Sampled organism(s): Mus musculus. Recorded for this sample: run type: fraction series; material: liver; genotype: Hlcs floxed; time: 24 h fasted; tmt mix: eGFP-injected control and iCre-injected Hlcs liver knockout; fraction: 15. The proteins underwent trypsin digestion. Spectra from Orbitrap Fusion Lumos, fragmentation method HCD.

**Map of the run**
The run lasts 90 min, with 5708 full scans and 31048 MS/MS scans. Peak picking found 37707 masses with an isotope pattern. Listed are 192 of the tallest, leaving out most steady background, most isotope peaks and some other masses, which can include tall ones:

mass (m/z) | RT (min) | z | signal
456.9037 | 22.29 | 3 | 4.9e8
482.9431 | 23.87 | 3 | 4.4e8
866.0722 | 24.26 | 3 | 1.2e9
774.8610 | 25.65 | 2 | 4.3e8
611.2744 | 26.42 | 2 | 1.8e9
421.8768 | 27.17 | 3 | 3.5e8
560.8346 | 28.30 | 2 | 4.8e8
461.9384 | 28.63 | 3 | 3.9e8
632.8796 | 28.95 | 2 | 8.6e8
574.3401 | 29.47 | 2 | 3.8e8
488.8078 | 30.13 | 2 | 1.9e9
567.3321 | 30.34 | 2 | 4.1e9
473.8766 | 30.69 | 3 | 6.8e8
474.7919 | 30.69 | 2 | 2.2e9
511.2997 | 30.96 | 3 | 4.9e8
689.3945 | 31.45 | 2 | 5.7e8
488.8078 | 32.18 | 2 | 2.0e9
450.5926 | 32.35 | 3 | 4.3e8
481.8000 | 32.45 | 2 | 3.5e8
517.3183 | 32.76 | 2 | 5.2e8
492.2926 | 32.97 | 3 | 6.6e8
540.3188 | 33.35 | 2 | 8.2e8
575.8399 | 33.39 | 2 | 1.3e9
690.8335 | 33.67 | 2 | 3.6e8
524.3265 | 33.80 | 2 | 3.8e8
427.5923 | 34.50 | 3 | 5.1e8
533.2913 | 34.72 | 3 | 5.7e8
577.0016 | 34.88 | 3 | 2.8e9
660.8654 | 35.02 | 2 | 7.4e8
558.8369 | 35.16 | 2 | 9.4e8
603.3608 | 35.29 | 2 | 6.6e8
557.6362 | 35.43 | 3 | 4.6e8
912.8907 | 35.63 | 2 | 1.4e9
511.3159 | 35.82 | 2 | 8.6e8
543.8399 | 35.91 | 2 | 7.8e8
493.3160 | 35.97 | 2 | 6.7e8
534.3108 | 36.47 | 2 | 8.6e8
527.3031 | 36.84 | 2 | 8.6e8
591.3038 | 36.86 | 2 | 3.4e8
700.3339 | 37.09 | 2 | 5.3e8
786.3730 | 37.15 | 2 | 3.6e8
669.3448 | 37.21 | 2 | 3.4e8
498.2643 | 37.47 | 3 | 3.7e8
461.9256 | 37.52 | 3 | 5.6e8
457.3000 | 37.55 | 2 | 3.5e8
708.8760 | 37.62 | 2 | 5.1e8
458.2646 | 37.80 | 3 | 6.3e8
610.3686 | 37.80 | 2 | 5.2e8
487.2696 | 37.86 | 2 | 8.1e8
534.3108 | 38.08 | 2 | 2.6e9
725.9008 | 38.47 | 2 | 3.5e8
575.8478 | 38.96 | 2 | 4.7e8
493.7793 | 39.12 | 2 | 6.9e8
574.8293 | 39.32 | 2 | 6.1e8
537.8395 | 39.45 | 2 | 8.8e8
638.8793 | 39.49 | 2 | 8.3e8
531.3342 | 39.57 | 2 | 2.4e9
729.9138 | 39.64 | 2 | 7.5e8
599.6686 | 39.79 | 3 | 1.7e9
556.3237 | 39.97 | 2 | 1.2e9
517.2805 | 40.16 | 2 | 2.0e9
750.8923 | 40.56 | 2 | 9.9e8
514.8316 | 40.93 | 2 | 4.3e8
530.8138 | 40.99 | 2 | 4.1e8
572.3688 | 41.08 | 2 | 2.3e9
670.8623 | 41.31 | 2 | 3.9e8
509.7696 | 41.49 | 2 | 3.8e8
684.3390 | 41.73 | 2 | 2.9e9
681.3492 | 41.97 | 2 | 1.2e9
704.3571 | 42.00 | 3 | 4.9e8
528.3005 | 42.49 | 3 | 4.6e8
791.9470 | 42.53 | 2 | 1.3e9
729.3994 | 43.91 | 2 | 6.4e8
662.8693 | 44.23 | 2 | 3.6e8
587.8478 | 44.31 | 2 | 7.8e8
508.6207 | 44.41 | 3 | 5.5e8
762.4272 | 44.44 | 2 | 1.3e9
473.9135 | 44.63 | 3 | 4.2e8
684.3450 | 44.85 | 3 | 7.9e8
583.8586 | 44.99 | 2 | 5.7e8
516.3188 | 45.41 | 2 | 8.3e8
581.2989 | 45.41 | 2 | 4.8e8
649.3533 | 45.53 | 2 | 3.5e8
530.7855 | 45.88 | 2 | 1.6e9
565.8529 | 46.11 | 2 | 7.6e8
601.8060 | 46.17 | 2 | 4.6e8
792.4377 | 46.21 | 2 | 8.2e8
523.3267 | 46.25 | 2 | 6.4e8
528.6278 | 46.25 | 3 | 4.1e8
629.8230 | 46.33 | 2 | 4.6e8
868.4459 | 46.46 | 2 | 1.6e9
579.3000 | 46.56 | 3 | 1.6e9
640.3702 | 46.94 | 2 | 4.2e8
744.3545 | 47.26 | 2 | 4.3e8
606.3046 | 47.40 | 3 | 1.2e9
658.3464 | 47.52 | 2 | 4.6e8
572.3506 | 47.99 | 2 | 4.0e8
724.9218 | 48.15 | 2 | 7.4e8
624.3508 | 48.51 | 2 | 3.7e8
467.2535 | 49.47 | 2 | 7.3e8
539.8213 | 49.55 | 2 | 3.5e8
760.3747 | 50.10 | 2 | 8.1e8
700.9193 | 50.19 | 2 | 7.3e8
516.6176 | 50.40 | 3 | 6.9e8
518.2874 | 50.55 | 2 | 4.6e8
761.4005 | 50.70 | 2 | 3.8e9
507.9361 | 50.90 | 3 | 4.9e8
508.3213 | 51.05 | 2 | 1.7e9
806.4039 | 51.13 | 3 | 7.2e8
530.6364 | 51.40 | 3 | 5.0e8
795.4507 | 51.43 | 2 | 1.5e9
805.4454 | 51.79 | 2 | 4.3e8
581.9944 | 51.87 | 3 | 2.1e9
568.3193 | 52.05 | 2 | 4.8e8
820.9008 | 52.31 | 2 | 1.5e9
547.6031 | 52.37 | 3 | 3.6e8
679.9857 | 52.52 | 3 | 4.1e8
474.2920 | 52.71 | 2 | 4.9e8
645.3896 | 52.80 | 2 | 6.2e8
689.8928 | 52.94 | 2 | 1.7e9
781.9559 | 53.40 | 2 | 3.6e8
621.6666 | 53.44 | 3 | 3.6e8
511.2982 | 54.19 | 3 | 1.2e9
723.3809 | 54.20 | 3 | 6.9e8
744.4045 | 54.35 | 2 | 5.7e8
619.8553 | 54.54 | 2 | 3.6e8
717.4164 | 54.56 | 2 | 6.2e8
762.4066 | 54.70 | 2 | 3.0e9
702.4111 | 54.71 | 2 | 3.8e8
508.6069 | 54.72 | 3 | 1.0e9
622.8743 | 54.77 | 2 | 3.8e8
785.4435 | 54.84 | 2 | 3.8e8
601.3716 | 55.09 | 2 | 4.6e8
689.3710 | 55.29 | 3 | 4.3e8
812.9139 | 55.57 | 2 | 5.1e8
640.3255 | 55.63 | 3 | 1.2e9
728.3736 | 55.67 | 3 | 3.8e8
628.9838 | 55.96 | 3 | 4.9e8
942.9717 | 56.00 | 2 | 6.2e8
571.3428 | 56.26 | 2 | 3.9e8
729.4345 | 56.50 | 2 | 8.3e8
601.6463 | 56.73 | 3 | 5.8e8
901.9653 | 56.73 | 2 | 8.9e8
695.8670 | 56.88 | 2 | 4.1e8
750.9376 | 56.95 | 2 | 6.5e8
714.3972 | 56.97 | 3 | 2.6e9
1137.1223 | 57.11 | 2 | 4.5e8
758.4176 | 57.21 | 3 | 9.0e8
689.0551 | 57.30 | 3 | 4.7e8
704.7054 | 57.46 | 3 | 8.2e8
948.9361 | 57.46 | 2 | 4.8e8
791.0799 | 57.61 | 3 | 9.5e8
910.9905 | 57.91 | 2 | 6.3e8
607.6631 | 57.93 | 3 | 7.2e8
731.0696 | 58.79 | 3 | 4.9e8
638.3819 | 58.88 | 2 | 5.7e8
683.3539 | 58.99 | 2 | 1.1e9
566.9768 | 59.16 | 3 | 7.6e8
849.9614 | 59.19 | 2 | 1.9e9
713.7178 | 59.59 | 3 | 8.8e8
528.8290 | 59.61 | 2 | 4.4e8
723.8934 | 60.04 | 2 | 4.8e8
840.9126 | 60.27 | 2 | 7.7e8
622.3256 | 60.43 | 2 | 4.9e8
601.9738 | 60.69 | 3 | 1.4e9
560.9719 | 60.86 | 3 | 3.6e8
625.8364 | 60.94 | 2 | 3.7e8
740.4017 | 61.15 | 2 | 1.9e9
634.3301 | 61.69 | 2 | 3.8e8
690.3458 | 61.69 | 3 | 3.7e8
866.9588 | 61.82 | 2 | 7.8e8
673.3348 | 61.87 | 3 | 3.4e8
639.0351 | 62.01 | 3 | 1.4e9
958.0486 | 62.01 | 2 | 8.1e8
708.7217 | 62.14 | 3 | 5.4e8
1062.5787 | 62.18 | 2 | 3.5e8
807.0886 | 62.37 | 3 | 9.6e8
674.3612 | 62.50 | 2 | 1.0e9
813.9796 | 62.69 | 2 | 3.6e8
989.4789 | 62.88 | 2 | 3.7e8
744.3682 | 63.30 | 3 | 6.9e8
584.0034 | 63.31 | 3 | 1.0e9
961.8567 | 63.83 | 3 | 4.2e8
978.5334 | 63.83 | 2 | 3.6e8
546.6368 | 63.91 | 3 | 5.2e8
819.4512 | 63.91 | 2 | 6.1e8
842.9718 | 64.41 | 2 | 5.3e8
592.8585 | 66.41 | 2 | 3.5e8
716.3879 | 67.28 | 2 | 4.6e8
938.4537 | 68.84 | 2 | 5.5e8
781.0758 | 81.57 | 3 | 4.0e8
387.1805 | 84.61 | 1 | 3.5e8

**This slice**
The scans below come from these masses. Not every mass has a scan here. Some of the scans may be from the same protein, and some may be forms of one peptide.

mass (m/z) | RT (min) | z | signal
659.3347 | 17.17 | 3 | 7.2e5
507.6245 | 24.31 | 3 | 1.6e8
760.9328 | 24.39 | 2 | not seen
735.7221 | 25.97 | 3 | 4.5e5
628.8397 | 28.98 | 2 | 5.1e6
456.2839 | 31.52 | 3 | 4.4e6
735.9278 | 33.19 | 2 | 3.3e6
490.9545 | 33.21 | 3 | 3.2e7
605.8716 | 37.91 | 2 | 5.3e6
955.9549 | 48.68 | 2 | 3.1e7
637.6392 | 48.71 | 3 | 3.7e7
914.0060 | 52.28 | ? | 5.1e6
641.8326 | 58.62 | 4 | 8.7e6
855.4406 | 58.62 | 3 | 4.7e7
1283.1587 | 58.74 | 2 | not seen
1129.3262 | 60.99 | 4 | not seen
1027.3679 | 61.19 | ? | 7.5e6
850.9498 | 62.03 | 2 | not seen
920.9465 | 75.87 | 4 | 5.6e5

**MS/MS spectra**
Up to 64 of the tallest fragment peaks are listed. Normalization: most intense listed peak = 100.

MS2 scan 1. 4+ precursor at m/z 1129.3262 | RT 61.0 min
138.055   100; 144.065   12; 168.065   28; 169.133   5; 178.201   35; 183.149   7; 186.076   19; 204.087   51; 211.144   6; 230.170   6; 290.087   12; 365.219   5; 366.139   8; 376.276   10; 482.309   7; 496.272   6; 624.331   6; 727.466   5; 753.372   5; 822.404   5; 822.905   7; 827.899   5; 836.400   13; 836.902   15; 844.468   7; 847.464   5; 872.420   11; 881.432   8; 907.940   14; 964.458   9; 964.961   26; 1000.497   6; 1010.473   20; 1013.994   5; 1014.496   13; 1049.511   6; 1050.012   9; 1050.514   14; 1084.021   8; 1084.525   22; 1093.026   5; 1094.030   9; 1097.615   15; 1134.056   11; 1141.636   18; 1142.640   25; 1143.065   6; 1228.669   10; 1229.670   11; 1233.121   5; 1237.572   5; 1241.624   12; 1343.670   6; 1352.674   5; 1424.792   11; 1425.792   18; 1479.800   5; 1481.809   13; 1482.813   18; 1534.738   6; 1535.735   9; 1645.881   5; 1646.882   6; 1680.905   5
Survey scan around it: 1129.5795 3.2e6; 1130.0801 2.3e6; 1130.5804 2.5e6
Peptide matches: not identified

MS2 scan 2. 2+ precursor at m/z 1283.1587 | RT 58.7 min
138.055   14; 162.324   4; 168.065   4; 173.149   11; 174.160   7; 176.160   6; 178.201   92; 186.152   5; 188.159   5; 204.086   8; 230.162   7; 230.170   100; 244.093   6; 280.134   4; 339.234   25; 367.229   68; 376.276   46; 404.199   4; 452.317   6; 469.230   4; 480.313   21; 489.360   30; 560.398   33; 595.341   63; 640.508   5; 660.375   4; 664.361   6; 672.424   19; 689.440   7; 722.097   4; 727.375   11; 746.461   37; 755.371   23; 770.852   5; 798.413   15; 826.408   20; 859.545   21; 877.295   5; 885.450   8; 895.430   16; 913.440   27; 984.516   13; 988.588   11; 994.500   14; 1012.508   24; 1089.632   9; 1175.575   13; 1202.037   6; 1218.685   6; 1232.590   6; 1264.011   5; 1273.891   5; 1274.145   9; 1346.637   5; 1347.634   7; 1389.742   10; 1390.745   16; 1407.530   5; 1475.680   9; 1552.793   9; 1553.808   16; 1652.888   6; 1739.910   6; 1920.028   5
Peptide matches:
* [TMT6plex]-HIDC[Carbamidomethyl]ASVYGNETEIGEALK[TMT6plex] selected as M+1 | 99%
Protein: Aldo-keto reductase family 1 member A1 (Akr1a1, Q9JII6)
Peak assignments: {"376.276": "y1", "489.360": "y2", "560.398": "y3", "689.440": "y4", "746.461": "y5", "859.545": "y6", "988.588": "y7", "1089.632": "y8", "1218.685": "y9", "1389.742": "y11", "1552.793": "y12", "367.229": "b1", "480.313": "b2", "595.341": "b3", "755.371": "b4", "826.408": "b5", "913.440": "b6", "1012.508": "b7", "1175.575": "b8", "1232.590": "b9", "1346.637": "b10", "1475.680": "b11", "895.430": "b6-H2O", "994.500": "b7-H2O", "339.234": "a1", "452.317": "a2", "727.375": "a4", "798.413": "a5", "885.450": "a6", "984.516": "a7", "1274.145": "precursor-NH3²⁺", "244.093": "NE internal", "230.170": "intact tag", "1347.634": "b10 13C", "1390.745": "y11 13C", "1553.808": "y12 13C"}

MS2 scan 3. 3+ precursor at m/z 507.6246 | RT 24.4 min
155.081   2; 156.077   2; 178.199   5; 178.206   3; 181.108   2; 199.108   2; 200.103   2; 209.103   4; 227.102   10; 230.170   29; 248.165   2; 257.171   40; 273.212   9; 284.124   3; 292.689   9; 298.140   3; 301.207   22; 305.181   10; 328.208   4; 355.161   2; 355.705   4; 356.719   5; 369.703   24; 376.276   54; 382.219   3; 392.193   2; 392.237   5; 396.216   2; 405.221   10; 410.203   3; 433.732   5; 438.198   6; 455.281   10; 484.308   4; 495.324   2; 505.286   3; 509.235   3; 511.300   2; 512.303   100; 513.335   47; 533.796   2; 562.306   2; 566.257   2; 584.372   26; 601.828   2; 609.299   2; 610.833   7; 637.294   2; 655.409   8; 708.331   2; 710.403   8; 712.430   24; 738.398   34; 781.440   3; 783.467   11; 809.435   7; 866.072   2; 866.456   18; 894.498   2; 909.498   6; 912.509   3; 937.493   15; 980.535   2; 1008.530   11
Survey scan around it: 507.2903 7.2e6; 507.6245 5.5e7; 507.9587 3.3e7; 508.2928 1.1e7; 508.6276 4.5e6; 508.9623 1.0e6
Peptide matches:
* [TMT6plex]-APGGPEAGAAHK[TMT6plex] | 99%
Protein: RIKEN cDNA 2200002D01 gene (2200002D01Rik, Q9D809)
Peak assignments: {"376.276": "y1", "513.335": "y2", "257.171": "y2²⁺", "584.372": "y3", "292.689": "y3²⁺", "655.409": "y4", "328.208": "y4²⁺", "712.430": "y5", "356.719": "y5²⁺", "783.467": "y6", "392.237": "y6²⁺", "912.509": "y7", "505.286": "y8²⁺", "533.796": "y9²⁺", "562.306": "y10²⁺", "610.833": "y11²⁺", "301.207": "b1", "455.281": "b3", "512.303": "b4", "738.398": "b6", "809.435": "b7", "866.456": "b8", "937.493": "b9", "1008.530": "b10", "495.324": "y2-H2O", "894.498": "y7-H2O", "601.828": "y11-H2O²⁺", "273.212": "a1", "484.308": "a4", "710.403": "a6", "781.440": "a7", "909.498": "a9", "980.535": "a10", "155.081": "PG internal", "181.108": "AH-CO internal", "199.108": "PE-CO internal", "200.103": "AGA internal", "209.103": "AH internal", "227.102": "PE internal", "284.124": "GPE internal", "298.140": "PEA internal", "355.161": "GPEA internal", "438.198": "PGGPE internal", "509.235": "PGGPEA internal", "230.170": "intact tag"}

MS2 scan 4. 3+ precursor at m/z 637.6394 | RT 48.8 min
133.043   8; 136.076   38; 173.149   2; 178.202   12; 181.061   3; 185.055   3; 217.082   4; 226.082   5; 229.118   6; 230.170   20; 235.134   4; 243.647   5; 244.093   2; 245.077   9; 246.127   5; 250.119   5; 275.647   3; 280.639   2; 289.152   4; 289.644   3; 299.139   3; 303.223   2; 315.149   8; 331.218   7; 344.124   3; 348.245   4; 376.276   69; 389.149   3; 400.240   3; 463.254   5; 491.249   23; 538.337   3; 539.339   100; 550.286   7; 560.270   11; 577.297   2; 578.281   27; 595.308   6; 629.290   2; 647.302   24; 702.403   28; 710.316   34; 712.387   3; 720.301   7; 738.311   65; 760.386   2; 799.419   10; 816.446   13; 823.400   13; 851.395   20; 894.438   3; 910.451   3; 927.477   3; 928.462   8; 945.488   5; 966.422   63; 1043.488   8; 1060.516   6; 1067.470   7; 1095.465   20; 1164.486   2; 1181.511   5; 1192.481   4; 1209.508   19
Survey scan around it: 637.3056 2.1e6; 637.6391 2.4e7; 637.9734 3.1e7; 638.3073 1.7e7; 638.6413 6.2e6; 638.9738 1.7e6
Peptide matches:
* [TMT6plex]-TC[Carbamidomethyl]SC[Carbamidomethyl]LDENYYK[TMT6plex] | 99%
Protein: Homogentisate 1,2-dioxygenase (Hgd, O09173)
Peak assignments: {"376.276": "y1", "539.339": "y2", "702.403": "y3", "816.446": "y4", "945.488": "y5", "1060.516": "y6", "331.218": "b1", "491.249": "b2", "578.281": "b3", "738.311": "b4", "851.395": "b5", "966.422": "b6", "1095.465": "b7", "1209.508": "b8", "799.419": "y4-NH3", "927.477": "y5-H2O", "928.462": "y5-NH3", "1043.488": "y6-NH3", "560.270": "b3-H2O", "720.301": "b4-H2O", "1192.481": "b8-NH3", "303.223": "a1", "463.254": "a2", "550.286": "a3", "710.316": "a4", "823.400": "a5", "1067.470": "a7", "1181.511": "a8", "217.082": "DE-CO internal", "226.082": "EN-H2O internal", "229.118": "LD internal", "244.093": "EN internal", "245.077": "DE internal", "389.149": "C[Carbamidomethyl]LD internal", "133.043": "imm(C(cam))", "136.076": "imm(Y)", "230.170": "intact tag"}

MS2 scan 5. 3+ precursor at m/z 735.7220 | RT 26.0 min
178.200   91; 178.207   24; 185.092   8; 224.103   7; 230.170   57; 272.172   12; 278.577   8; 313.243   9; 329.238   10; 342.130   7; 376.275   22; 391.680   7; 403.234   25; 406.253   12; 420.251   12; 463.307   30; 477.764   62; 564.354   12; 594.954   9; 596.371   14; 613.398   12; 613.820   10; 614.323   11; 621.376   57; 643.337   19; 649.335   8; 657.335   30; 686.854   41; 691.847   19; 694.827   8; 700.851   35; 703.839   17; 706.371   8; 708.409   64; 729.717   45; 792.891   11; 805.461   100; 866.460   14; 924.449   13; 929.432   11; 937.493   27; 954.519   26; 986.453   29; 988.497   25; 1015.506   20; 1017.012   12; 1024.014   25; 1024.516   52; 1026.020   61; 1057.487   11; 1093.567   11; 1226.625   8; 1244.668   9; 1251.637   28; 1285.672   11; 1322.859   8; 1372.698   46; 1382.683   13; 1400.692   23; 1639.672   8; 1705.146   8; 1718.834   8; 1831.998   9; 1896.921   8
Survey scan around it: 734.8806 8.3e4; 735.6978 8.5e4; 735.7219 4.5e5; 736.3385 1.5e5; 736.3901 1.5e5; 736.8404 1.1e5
Peptide matches:
* [TMT6plex]-VQRPEDASGGSSPSGTSK[TMT6plex] | 99%
Protein: Ena/VASP-like protein (Evl, P70429)
Peak assignments: {"376.275": "y1", "463.307": "y2", "564.354": "y3", "621.376": "y4", "708.409": "y5", "805.461": "y6", "403.234": "y6²⁺", "1093.567": "y10", "1251.637": "y12", "329.238": "b1", "613.398": "b3", "420.251": "b5²⁺", "954.519": "b6", "477.764": "b6²⁺", "1226.625": "b10", "613.820": "b10²⁺", "657.335": "b11²⁺", "1400.692": "b12", "700.851": "b12²⁺", "792.891": "b14²⁺", "596.371": "b3-NH3", "937.493": "b6-NH3", "1382.683": "b12-H2O", "691.847": "b12-H2O²⁺", "1372.698": "a12", "729.717": "precursor-H2O³⁺", "185.092": "SP internal", "342.130": "PED internal", "230.170": "intact tag", "614.323": "b10²⁺ 13C"}

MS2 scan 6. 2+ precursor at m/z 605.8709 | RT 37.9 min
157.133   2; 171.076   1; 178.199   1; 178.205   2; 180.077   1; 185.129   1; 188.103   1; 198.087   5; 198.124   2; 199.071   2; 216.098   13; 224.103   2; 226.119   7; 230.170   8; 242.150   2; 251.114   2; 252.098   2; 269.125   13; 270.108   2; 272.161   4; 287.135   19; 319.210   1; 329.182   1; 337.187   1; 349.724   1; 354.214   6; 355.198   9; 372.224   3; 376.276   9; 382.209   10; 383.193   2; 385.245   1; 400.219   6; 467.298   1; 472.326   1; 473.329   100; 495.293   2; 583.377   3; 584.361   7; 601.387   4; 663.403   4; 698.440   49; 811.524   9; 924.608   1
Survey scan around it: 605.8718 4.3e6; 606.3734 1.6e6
Peptide matches:
* QSAILPQPK[TMT6plex] | 99%
Protein: Protein SET (Set, Q9EQU5)
Peak assignments: {"376.276": "y1", "473.329": "y2", "601.387": "y3", "698.440": "y4", "349.724": "y4²⁺", "811.524": "y5", "924.608": "y6", "216.098": "b2", "287.135": "b3", "400.219": "b4", "583.377": "y3-H2O", "584.361": "y3-NH3", "198.087": "b2-H2O", "199.071": "b2-NH3", "269.125": "b3-H2O", "270.108": "b3-NH3", "382.209": "b4-H2O", "383.193": "b4-NH3", "495.293": "b5-H2O", "188.103": "a2", "372.224": "a4", "157.133": "AI-CO internal", "185.129": "AI internal", "198.124": "PQ-CO internal", "226.119": "PQ internal", "272.161": "SAI internal", "385.245": "SAIL internal", "230.170": "intact tag"}

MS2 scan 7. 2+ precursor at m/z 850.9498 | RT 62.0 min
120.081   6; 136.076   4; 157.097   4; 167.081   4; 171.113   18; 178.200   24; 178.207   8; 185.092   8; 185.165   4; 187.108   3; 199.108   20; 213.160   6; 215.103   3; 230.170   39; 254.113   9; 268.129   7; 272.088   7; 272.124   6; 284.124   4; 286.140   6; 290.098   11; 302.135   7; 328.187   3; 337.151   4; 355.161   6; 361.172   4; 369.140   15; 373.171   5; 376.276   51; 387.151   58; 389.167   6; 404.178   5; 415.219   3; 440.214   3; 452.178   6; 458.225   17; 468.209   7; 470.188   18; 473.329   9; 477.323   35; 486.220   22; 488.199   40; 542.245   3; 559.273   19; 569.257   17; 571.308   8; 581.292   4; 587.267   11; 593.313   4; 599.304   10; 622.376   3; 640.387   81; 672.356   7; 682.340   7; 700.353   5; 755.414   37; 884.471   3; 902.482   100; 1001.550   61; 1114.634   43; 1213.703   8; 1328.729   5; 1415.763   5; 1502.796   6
Peptide matches:
* TPSSDVLVFDYTK[TMT6plex] | 99%
Protein: Histone-binding protein RBBP4 (Rbbp4, Q60972) (or a close relative)
Peak assignments: {"376.276": "y1", "477.323": "y2", "640.387": "y3", "755.414": "y4", "902.482": "y5", "1001.550": "y6", "1114.634": "y7", "1213.703": "y8", "1328.729": "y9", "1415.763": "y10", "1502.796": "y11", "199.108": "b2", "286.140": "b3", "373.171": "b4", "488.199": "b5", "587.267": "b6", "700.353": "b7", "622.376": "y3-H2O", "884.471": "y5-H2O", "268.129": "b3-H2O", "355.161": "b4-H2O", "470.188": "b5-H2O", "569.257": "b6-H2O", "682.340": "b7-H2O", "171.113": "a2", "559.273": "a6", "672.356": "a7", "157.097": "PS-CO internal", "167.081": "PS-H2O internal", "185.092": "PS internal", "185.165": "VL-CO internal", "187.108": "DV-CO internal", "213.160": "VL internal", "215.103": "DV internal", "254.113": "PSS-H2O internal", "272.088": "SSD-H2O internal", "272.124": "PSS internal", "284.124": "SDV-H2O internal", "290.098": "SSD internal", "302.135": "SDV internal", "328.187": "DVL internal", "387.151": "PSSD internal", "389.167": "SSDV internal", "415.219": "SDVL internal", "486.220": "PSSDV internal", "599.304": "PSSDVL internal", "120.081": "imm(F)", "136.076": "imm(Y)", "230.170": "intact tag"}

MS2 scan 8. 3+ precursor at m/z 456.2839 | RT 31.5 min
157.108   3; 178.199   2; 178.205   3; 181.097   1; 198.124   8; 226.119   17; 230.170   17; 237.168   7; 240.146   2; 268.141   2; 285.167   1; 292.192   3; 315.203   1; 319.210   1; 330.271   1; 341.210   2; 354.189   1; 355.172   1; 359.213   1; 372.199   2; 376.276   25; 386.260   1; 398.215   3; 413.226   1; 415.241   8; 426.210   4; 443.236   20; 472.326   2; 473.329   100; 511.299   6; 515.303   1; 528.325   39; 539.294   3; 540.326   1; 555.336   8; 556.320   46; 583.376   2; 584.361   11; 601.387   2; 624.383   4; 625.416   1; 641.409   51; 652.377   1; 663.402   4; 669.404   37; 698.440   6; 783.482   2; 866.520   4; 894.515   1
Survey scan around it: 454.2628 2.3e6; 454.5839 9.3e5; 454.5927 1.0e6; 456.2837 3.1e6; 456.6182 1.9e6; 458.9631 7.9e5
Against scan 6, the neutral mass is about 156.10 Da heavier. Recurring here: that scan's y1, y2, y3 and y4. Moved by the same mass: scan 6's b2 to 372.199 (b3 here), b3 to 443.236 (b4 here), b4 to 556.320 (b5 here).
Peptide matches:
* RQSAILPQPK[TMT6plex] | 99%
Protein: Protein SET (Set, Q9EQU5)
Peak assignments: {"376.276": "y1", "473.329": "y2", "237.168": "y2²⁺", "601.387": "y3", "698.440": "y4", "285.167": "b2", "372.199": "b3", "443.236": "b4", "556.320": "b5", "669.404": "b6", "894.515": "b8", "583.376": "y3-H2O", "584.361": "y3-NH3", "341.210": "y4-NH3²⁺", "268.141": "b2-NH3", "354.189": "b3-H2O", "355.172": "b3-NH3", "426.210": "b4-NH3", "539.294": "b5-NH3", "652.377": "b6-NH3", "415.241": "a4", "528.325": "a5", "641.409": "a6", "866.520": "a8", "198.124": "PQ-CO internal", "226.119": "PQ internal", "230.170": "intact tag"}

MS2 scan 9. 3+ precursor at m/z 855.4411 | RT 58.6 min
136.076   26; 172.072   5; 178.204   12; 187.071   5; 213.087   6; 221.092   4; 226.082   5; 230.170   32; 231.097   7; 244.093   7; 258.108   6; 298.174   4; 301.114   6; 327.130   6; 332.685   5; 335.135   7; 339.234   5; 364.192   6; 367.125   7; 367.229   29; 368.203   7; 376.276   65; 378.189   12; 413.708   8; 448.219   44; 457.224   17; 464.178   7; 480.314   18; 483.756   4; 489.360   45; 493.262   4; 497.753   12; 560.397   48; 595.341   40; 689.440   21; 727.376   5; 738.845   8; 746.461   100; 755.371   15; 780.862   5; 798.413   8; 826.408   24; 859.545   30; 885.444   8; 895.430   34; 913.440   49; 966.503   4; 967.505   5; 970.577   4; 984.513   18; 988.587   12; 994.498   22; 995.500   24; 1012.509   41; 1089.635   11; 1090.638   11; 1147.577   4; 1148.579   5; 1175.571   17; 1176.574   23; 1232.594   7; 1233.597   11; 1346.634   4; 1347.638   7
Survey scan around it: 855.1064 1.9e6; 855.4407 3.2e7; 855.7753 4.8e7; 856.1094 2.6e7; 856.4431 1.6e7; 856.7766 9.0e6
Peptide matches:
* [TMT6plex]-HIDC[Carbamidomethyl]ASVYGNETEIGEALK[TMT6plex] | 99%
Protein: Aldo-keto reductase family 1 member A1 (Akr1a1, Q9JII6)
Peak assignments: {"376.276": "y1", "489.360": "y2", "560.397": "y3", "689.440": "y4", "746.461": "y5", "859.545": "y6", "988.587": "y7", "1089.635": "y8", "367.229": "b1", "480.314": "b2", "595.341": "b3", "298.174": "b3²⁺", "755.371": "b4", "378.189": "b4²⁺", "826.408": "b5", "413.708": "b5²⁺", "913.440": "b6", "457.224": "b6²⁺", "1012.509": "b7", "1175.571": "b8", "1232.594": "b9", "1346.634": "b10", "970.577": "y7-H2O", "895.430": "b6-H2O", "448.219": "b6-H2O²⁺", "994.498": "b7-H2O", "497.753": "b7-H2O²⁺", "339.234": "a1", "727.376": "a4", "798.413": "a5", "885.444": "a6", "984.513": "a7", "1147.577": "a8", "172.072": "GN internal", "187.071": "GE internal", "213.087": "ET-H2O internal", "221.092": "YG internal", "226.082": "NE-H2O internal", "231.097": "ET internal", "244.093": "NE internal", "258.108": "GEA internal", "301.114": "GNE internal", "335.135": "YGN internal", "464.178": "YGNE internal", "136.076": "imm(Y)", "230.170": "intact tag", "995.500": "b7-H2O 13C", "1090.638": "y8 13C", "1148.579": "a8 13C", "1176.574": "b8 13C", "1347.638": "b10 13C"}

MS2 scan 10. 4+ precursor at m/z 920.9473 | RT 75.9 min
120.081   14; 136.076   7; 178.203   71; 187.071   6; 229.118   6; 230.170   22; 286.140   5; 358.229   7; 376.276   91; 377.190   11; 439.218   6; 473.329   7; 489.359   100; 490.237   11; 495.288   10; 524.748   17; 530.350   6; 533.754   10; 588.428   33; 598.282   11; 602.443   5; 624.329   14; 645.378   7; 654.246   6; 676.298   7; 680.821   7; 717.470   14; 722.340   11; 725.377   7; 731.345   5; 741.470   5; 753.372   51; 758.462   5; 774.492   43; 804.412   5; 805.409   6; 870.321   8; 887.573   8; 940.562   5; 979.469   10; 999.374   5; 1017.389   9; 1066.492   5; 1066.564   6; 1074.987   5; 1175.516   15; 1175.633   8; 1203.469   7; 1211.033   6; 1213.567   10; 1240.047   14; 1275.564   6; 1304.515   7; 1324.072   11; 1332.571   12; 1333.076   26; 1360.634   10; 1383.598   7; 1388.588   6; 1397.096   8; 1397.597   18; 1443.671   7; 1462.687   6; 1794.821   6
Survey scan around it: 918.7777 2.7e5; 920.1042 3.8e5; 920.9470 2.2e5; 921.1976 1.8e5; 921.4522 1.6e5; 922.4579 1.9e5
Peptide matches:
* [TMT6plex]-QHEEPESFFTWFTDHSDAGADELGEVIK[TMT6plex] selected as M+1 | 99%
Protein: Protein SET (Set, Q9EQU5)
Peak assignments: {"376.276": "y1", "489.359": "y2", "588.428": "y3", "717.470": "y4", "774.492": "y5", "887.573": "y6", "358.229": "b1", "495.288": "b2", "624.329": "b3", "753.372": "b4", "377.190": "b4²⁺", "979.469": "b6", "490.237": "b6²⁺", "1066.492": "b7", "533.754": "b7²⁺", "1213.567": "b8", "1360.634": "b9", "680.821": "b9²⁺", "731.345": "b10²⁺", "1794.821": "b12", "1175.516": "b17²⁺", "1211.033": "b18²⁺", "1332.571": "b21²⁺", "1397.096": "b22²⁺", "524.748": "b7-H2O²⁺", "598.282": "b8-H2O²⁺", "1443.671": "b10-H2O", "722.340": "b10-H2O²⁺", "1324.072": "b21-NH3²⁺", "1388.588": "b22-NH3²⁺", "725.377": "a4", "187.071": "DA internal", "229.118": "EV internal", "286.140": "GEV internal", "120.081": "imm(F)", "230.170": "intact tag", "1333.076": "b21²⁺ 13C", "1397.597": "b22²⁺ 13C"}

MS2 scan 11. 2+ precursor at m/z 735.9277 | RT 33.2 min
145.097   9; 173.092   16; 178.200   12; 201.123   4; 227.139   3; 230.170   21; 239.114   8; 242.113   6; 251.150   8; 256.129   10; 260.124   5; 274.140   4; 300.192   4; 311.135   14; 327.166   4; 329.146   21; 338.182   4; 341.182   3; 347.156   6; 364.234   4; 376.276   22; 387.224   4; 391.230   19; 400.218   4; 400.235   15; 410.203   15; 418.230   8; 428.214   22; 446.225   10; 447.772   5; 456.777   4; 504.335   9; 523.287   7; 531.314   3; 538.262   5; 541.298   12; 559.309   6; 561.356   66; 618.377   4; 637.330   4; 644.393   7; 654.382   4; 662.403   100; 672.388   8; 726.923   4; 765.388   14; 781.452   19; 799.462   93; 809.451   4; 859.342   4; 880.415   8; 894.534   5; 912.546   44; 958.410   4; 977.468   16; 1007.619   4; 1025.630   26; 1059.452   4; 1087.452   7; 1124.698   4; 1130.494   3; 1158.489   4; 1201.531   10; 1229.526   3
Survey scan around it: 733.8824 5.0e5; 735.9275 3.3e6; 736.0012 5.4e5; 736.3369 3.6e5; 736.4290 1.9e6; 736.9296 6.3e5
Peptide matches:
* TASSVLLHTGQK[TMT6plex] | 99%
Protein: Aldo-keto reductase family 1 member A1 (Akr1a1, Q9JII6)
Peak assignments: {"376.276": "y1", "504.335": "y2", "561.356": "y3", "662.403": "y4", "799.462": "y5", "912.546": "y6", "456.777": "y6²⁺", "1025.630": "y7", "1124.698": "y8", "173.092": "b2", "260.124": "b3", "347.156": "b4", "446.225": "b5", "559.309": "b6", "672.388": "b7", "809.451": "b8", "644.393": "y4-H2O", "781.452": "y5-H2O", "894.534": "y6-H2O", "447.772": "y6-H2O²⁺", "1007.619": "y7-H2O", "242.113": "b3-H2O", "329.146": "b4-H2O", "428.214": "b5-H2O", "541.298": "b6-H2O", "654.382": "b7-H2O", "145.097": "a2", "418.230": "a5", "531.314": "a6", "726.923": "precursor-H2O²⁺", "239.114": "HT internal", "251.150": "LH internal", "256.129": "SSV-H2O internal", "274.140": "SSV internal", "300.192": "SVL internal", "364.234": "LLH internal", "387.224": "SSVL internal", "230.170": "intact tag"}

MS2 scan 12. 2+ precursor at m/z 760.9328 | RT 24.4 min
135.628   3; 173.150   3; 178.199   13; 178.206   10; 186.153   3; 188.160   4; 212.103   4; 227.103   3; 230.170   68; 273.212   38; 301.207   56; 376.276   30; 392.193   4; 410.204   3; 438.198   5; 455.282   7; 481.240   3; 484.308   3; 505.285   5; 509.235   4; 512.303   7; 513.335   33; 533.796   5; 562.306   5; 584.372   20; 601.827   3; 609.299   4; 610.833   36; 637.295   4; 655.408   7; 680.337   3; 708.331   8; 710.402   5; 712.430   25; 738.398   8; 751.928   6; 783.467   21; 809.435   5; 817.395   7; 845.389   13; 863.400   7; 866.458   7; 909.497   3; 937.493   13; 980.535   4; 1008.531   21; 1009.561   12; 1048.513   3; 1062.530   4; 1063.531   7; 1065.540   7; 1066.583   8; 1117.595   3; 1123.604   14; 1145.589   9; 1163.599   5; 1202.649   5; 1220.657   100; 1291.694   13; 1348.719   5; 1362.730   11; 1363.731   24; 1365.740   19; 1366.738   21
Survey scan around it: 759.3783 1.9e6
Same neutral mass as scan 3, at another charge and at about the same time. The peaks in common include scan 3's y3, y4, y5, y6, y8²⁺, y9²⁺, y10²⁺ and y11²⁺.
Peptide matches:
* [TMT6plex]-APGGPEAGAAHK[TMT6plex] | 99%
Protein: RIKEN cDNA 2200002D01 gene (2200002D01Rik, Q9D809)
Peak assignments: {"376.276": "y1", "513.335": "y2", "584.372": "y3", "655.408": "y4", "712.430": "y5", "783.467": "y6", "1009.561": "y8", "505.285": "y8²⁺", "1066.583": "y9", "533.796": "y9²⁺", "1123.604": "y10", "562.306": "y10²⁺", "1220.657": "y11", "610.833": "y11²⁺", "301.207": "b1", "455.282": "b3", "512.303": "b4", "738.398": "b6", "809.435": "b7", "866.458": "b8", "937.493": "b9", "1008.531": "b10", "1145.589": "b11", "1202.649": "y11-H2O", "601.827": "y11-H2O²⁺", "273.212": "a1", "484.308": "a4", "710.402": "a6", "909.497": "a9", "980.535": "a10", "1117.595": "a11", "751.928": "precursor-H2O²⁺", "212.103": "PGG internal", "227.103": "PE internal", "438.198": "PGGPE internal", "509.235": "PGGPEA internal", "230.170": "intact tag"}

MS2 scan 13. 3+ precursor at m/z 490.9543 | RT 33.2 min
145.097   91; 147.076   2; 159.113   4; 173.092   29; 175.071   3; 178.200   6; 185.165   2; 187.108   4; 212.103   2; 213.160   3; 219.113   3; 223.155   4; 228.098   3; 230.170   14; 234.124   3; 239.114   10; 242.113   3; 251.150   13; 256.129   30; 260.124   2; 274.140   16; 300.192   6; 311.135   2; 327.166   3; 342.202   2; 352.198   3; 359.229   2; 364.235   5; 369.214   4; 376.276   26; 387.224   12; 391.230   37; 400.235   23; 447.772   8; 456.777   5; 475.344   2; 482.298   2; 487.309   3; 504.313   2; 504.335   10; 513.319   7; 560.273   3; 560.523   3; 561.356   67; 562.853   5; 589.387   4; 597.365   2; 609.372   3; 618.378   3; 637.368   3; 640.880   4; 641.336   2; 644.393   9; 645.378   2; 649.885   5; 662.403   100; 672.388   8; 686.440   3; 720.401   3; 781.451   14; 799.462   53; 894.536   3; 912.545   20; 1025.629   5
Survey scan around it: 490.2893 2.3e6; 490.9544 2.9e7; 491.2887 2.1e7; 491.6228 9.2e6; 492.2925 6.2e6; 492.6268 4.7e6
Same neutral mass as scan 11, at another charge and at about the same time. The peaks in common include that scan's y1, y2, y3, y4, y5, y6, y6²⁺ and y7.
Peptide matches:
* TASSVLLHTGQK[TMT6plex] | 99%
Protein: Aldo-keto reductase family 1 member A1 (Akr1a1, Q9JII6)
Peak assignments: {"376.276": "y1", "504.335": "y2", "561.356": "y3", "662.403": "y4", "799.462": "y5", "400.235": "y5²⁺", "912.545": "y6", "456.777": "y6²⁺", "1025.629": "y7", "513.319": "y7²⁺", "562.853": "y8²⁺", "649.885": "y10²⁺", "173.092": "b2", "260.124": "b3", "672.388": "b7", "487.309": "y2-NH3", "644.393": "y4-H2O", "645.378": "y4-NH3", "781.451": "y5-H2O", "391.230": "y5-H2O²⁺", "894.536": "y6-H2O", "447.772": "y6-H2O²⁺", "504.313": "y7-H2O²⁺", "597.365": "y9-H2O²⁺", "640.880": "y10-H2O²⁺", "242.113": "b3-H2O", "145.097": "a2", "147.076": "SS-CO internal", "159.113": "SV-CO internal", "175.071": "SS internal", "185.165": "VL-CO internal", "187.108": "SV internal", "213.160": "VL internal", "223.155": "LH-CO internal", "239.114": "HT internal", "251.150": "LH internal", "256.129": "SSV-H2O internal", "274.140": "SSV internal", "300.192": "SVL internal", "352.198": "LHT internal", "364.235": "LLH internal", "387.224": "SSVL internal", "230.170": "intact tag"}

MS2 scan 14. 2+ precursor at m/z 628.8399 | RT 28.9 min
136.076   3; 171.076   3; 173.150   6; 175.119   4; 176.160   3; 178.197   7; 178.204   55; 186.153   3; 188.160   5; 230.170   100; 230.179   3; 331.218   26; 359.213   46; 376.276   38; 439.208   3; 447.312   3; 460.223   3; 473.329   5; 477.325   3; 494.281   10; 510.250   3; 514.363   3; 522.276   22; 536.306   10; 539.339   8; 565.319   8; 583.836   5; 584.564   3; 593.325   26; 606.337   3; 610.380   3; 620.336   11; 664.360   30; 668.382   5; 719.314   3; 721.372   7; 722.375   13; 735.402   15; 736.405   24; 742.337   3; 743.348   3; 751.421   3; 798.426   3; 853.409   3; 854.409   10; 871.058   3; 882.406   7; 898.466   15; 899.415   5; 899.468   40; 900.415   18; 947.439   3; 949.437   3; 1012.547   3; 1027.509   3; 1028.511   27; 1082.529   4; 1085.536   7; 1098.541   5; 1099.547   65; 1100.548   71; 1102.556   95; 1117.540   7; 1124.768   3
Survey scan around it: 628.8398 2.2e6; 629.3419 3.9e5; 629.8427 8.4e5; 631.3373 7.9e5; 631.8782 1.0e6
Peptide matches:
* [TMT6plex]-EYAAGC[Carbamidomethyl]K[TMT6plex] | 99%
Protein: RIKEN cDNA 2200002D01 gene (2200002D01Rik, Q9D809)
Peak assignments: {"376.276": "y1", "536.306": "y2", "735.402": "y5", "898.466": "y6", "359.213": "b1", "522.276": "b2", "721.372": "b5", "331.218": "a1", "494.281": "a2", "565.319": "a3", "136.076": "imm(Y)", "230.170": "intact tag"}

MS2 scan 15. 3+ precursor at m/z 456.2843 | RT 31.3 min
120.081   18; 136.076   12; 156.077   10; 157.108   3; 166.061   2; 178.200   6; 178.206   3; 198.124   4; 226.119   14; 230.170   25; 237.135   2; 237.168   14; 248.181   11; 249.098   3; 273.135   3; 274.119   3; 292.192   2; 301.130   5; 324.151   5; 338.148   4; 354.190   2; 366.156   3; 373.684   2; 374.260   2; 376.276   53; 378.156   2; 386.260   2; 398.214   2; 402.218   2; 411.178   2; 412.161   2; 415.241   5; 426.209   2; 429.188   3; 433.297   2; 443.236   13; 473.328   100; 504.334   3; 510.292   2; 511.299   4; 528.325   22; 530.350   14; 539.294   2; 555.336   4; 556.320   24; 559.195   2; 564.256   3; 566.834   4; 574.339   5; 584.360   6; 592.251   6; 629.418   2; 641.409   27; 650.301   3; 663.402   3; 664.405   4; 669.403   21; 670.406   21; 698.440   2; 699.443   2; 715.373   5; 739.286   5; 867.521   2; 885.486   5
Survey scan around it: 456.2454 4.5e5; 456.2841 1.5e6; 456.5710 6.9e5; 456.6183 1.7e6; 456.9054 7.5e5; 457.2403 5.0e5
The same precursor as scan 8 and at about the same time. Recurring here: scan 8's b4, b5, b6, y1, y2, y2²⁺ and y4.
Peptide matches:
* RQSAILPQPK[TMT6plex] | 99%
Protein: Protein SET (Set, Q9EQU5)
Peak assignments: {"376.276": "y1", "473.328": "y2", "237.168": "y2²⁺", "698.440": "y4", "443.236": "b4", "556.320": "b5", "669.403": "b6", "584.360": "y3-NH3", "354.190": "b3-H2O", "426.209": "b4-NH3", "539.294": "b5-NH3", "415.241": "a4", "528.325": "a5", "641.409": "a6", "198.124": "PQ-CO internal", "226.119": "PQ internal", "230.170": "intact tag"}

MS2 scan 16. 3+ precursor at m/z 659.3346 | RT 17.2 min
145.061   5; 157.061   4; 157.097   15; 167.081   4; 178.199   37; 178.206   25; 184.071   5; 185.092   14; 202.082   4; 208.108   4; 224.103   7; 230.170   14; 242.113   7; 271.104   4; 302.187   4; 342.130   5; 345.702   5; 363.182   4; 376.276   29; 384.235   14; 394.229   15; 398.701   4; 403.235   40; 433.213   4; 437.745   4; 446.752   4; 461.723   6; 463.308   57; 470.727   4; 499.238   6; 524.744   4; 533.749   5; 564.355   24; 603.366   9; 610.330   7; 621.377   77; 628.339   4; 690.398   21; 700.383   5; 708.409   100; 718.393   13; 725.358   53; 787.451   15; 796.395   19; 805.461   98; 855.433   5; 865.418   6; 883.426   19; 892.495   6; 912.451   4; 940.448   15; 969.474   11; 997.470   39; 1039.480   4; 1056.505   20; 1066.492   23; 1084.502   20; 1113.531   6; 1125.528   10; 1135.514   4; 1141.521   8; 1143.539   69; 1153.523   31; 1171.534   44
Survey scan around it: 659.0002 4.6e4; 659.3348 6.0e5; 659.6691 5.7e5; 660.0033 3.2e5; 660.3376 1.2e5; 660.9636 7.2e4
Relative to scan 5, this peptide measures about 229.16 Da lighter. Recurring here: scan 5's y1, y2, y3, y4, y5, y6 and y6²⁺. Shifted by that mass, divided by the ion's charge: that scan's b3 to 384.235, b6 to 725.358, b6²⁺ to 363.182, b10 to 997.470, b10²⁺ to 499.238.
Peptide matches:
* VQRPEDASGGSSPSGTSK[TMT6plex] | 99%
Protein: Ena/VASP-like protein (Evl, P70429)
Peak assignments: {"376.276": "y1", "463.308": "y2", "564.355": "y3", "621.377": "y4", "708.409": "y5", "805.461": "y6", "403.235": "y6²⁺", "892.495": "y7", "446.752": "y7²⁺", "384.235": "b3", "610.330": "b5", "725.358": "b6", "363.182": "b6²⁺", "796.395": "b7", "398.701": "b7²⁺", "883.426": "b8", "940.448": "b9", "470.727": "b9²⁺", "997.470": "b10", "499.238": "b10²⁺", "1084.502": "b11", "1171.534": "b12", "603.366": "y4-H2O", "302.187": "y4-H2O²⁺", "690.398": "y5-H2O", "345.702": "y5-H2O²⁺", "787.451": "y6-H2O", "394.229": "y6-H2O²⁺", "437.745": "y7-H2O²⁺", "865.418": "b8-H2O", "433.213": "b8-H2O²⁺", "461.723": "b9-H2O²⁺", "1066.492": "b11-H2O", "533.749": "b11-H2O²⁺", "1153.523": "b12-H2O", "855.433": "a8", "912.451": "a9", "969.474": "a10", "1056.505": "a11", "1143.539": "a12", "145.061": "SG internal", "157.097": "SP-CO internal", "167.081": "SP-H2O internal", "184.071": "SGG-H2O internal", "185.092": "SP internal", "202.082": "SGG internal", "224.103": "PSG-H2O internal", "242.113": "PSG internal", "342.130": "PED internal", "230.170": "intact tag"}

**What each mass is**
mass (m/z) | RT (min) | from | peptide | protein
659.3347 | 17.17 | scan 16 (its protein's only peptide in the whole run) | VQRPEDASGGSSPSGTSK[TMT6plex] | Evl (rests on one peptide)
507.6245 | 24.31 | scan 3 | [TMT6plex]-APGGPEAGAAHK[TMT6plex] | RIKEN cDNA 2200002D01 gene (Q9D809)
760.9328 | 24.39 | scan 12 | [TMT6plex]-APGGPEAGAAHK[TMT6plex] | RIKEN cDNA 2200002D01 gene (Q9D809)
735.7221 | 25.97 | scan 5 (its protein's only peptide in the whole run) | [TMT6plex]-VQRPEDASGGSSPSGTSK[TMT6plex] | Evl (rests on one peptide)
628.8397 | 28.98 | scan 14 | [TMT6plex]-EYAAGC[Carbamidomethyl]K[TMT6plex] | RIKEN cDNA 2200002D01 gene (Q9D809)
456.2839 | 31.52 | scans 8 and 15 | RQSAILPQPK[TMT6plex] | Set
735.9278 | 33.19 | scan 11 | TASSVLLHTGQK[TMT6plex] | Akr1a1
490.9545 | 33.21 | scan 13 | TASSVLLHTGQK[TMT6plex] | Akr1a1
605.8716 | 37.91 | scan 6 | QSAILPQPK[TMT6plex] | Set
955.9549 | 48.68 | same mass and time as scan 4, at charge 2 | [TMT6plex]-TC[Carbamidomethyl]SC[Carbamidomethyl]LDENYYK[TMT6plex] | Hgd
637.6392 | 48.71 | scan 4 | [TMT6plex]-TC[Carbamidomethyl]SC[Carbamidomethyl]LDENYYK[TMT6plex] | Hgd
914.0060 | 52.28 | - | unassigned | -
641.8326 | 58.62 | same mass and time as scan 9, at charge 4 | [TMT6plex]-HIDC[Carbamidomethyl]ASVYGNETEIGEALK[TMT6plex] | Akr1a1
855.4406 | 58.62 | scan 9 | [TMT6plex]-HIDC[Carbamidomethyl]ASVYGNETEIGEALK[TMT6plex] | Akr1a1
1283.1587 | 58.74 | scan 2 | [TMT6plex]-HIDC[Carbamidomethyl]ASVYGNETEIGEALK[TMT6plex] selected as M+1 | Akr1a1
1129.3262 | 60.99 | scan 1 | unassigned | -
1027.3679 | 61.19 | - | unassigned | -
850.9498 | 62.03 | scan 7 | TPSSDVLVFDYTK[TMT6plex] | Rbbp4 (or a close relative)
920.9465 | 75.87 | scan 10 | [TMT6plex]-QHEEPESFFTWFTDHSDAGADELGEVIK[TMT6plex] selected as M+1 | Set

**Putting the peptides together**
- Scans 2, 9, 11 and 13: 2 peptides of Aldo-keto reductase family 1 member A1 (Akr1a1, Q9JII6). These scans cover residues 2-13 and 43-61 of its 325 residues.
- Scans 3, 12 and 14: 2 peptides of RIKEN cDNA 2200002D01 gene (2200002D01Rik, Q9D809). These scans cover residues 32-43 and 69-75 of its 114 residues.
- Scans 6, 8, 10 and 15: 3 peptides of Protein SET (Set, Q9EQU5). These scans cover residues 5-14 and 194-221 of its 289 residues.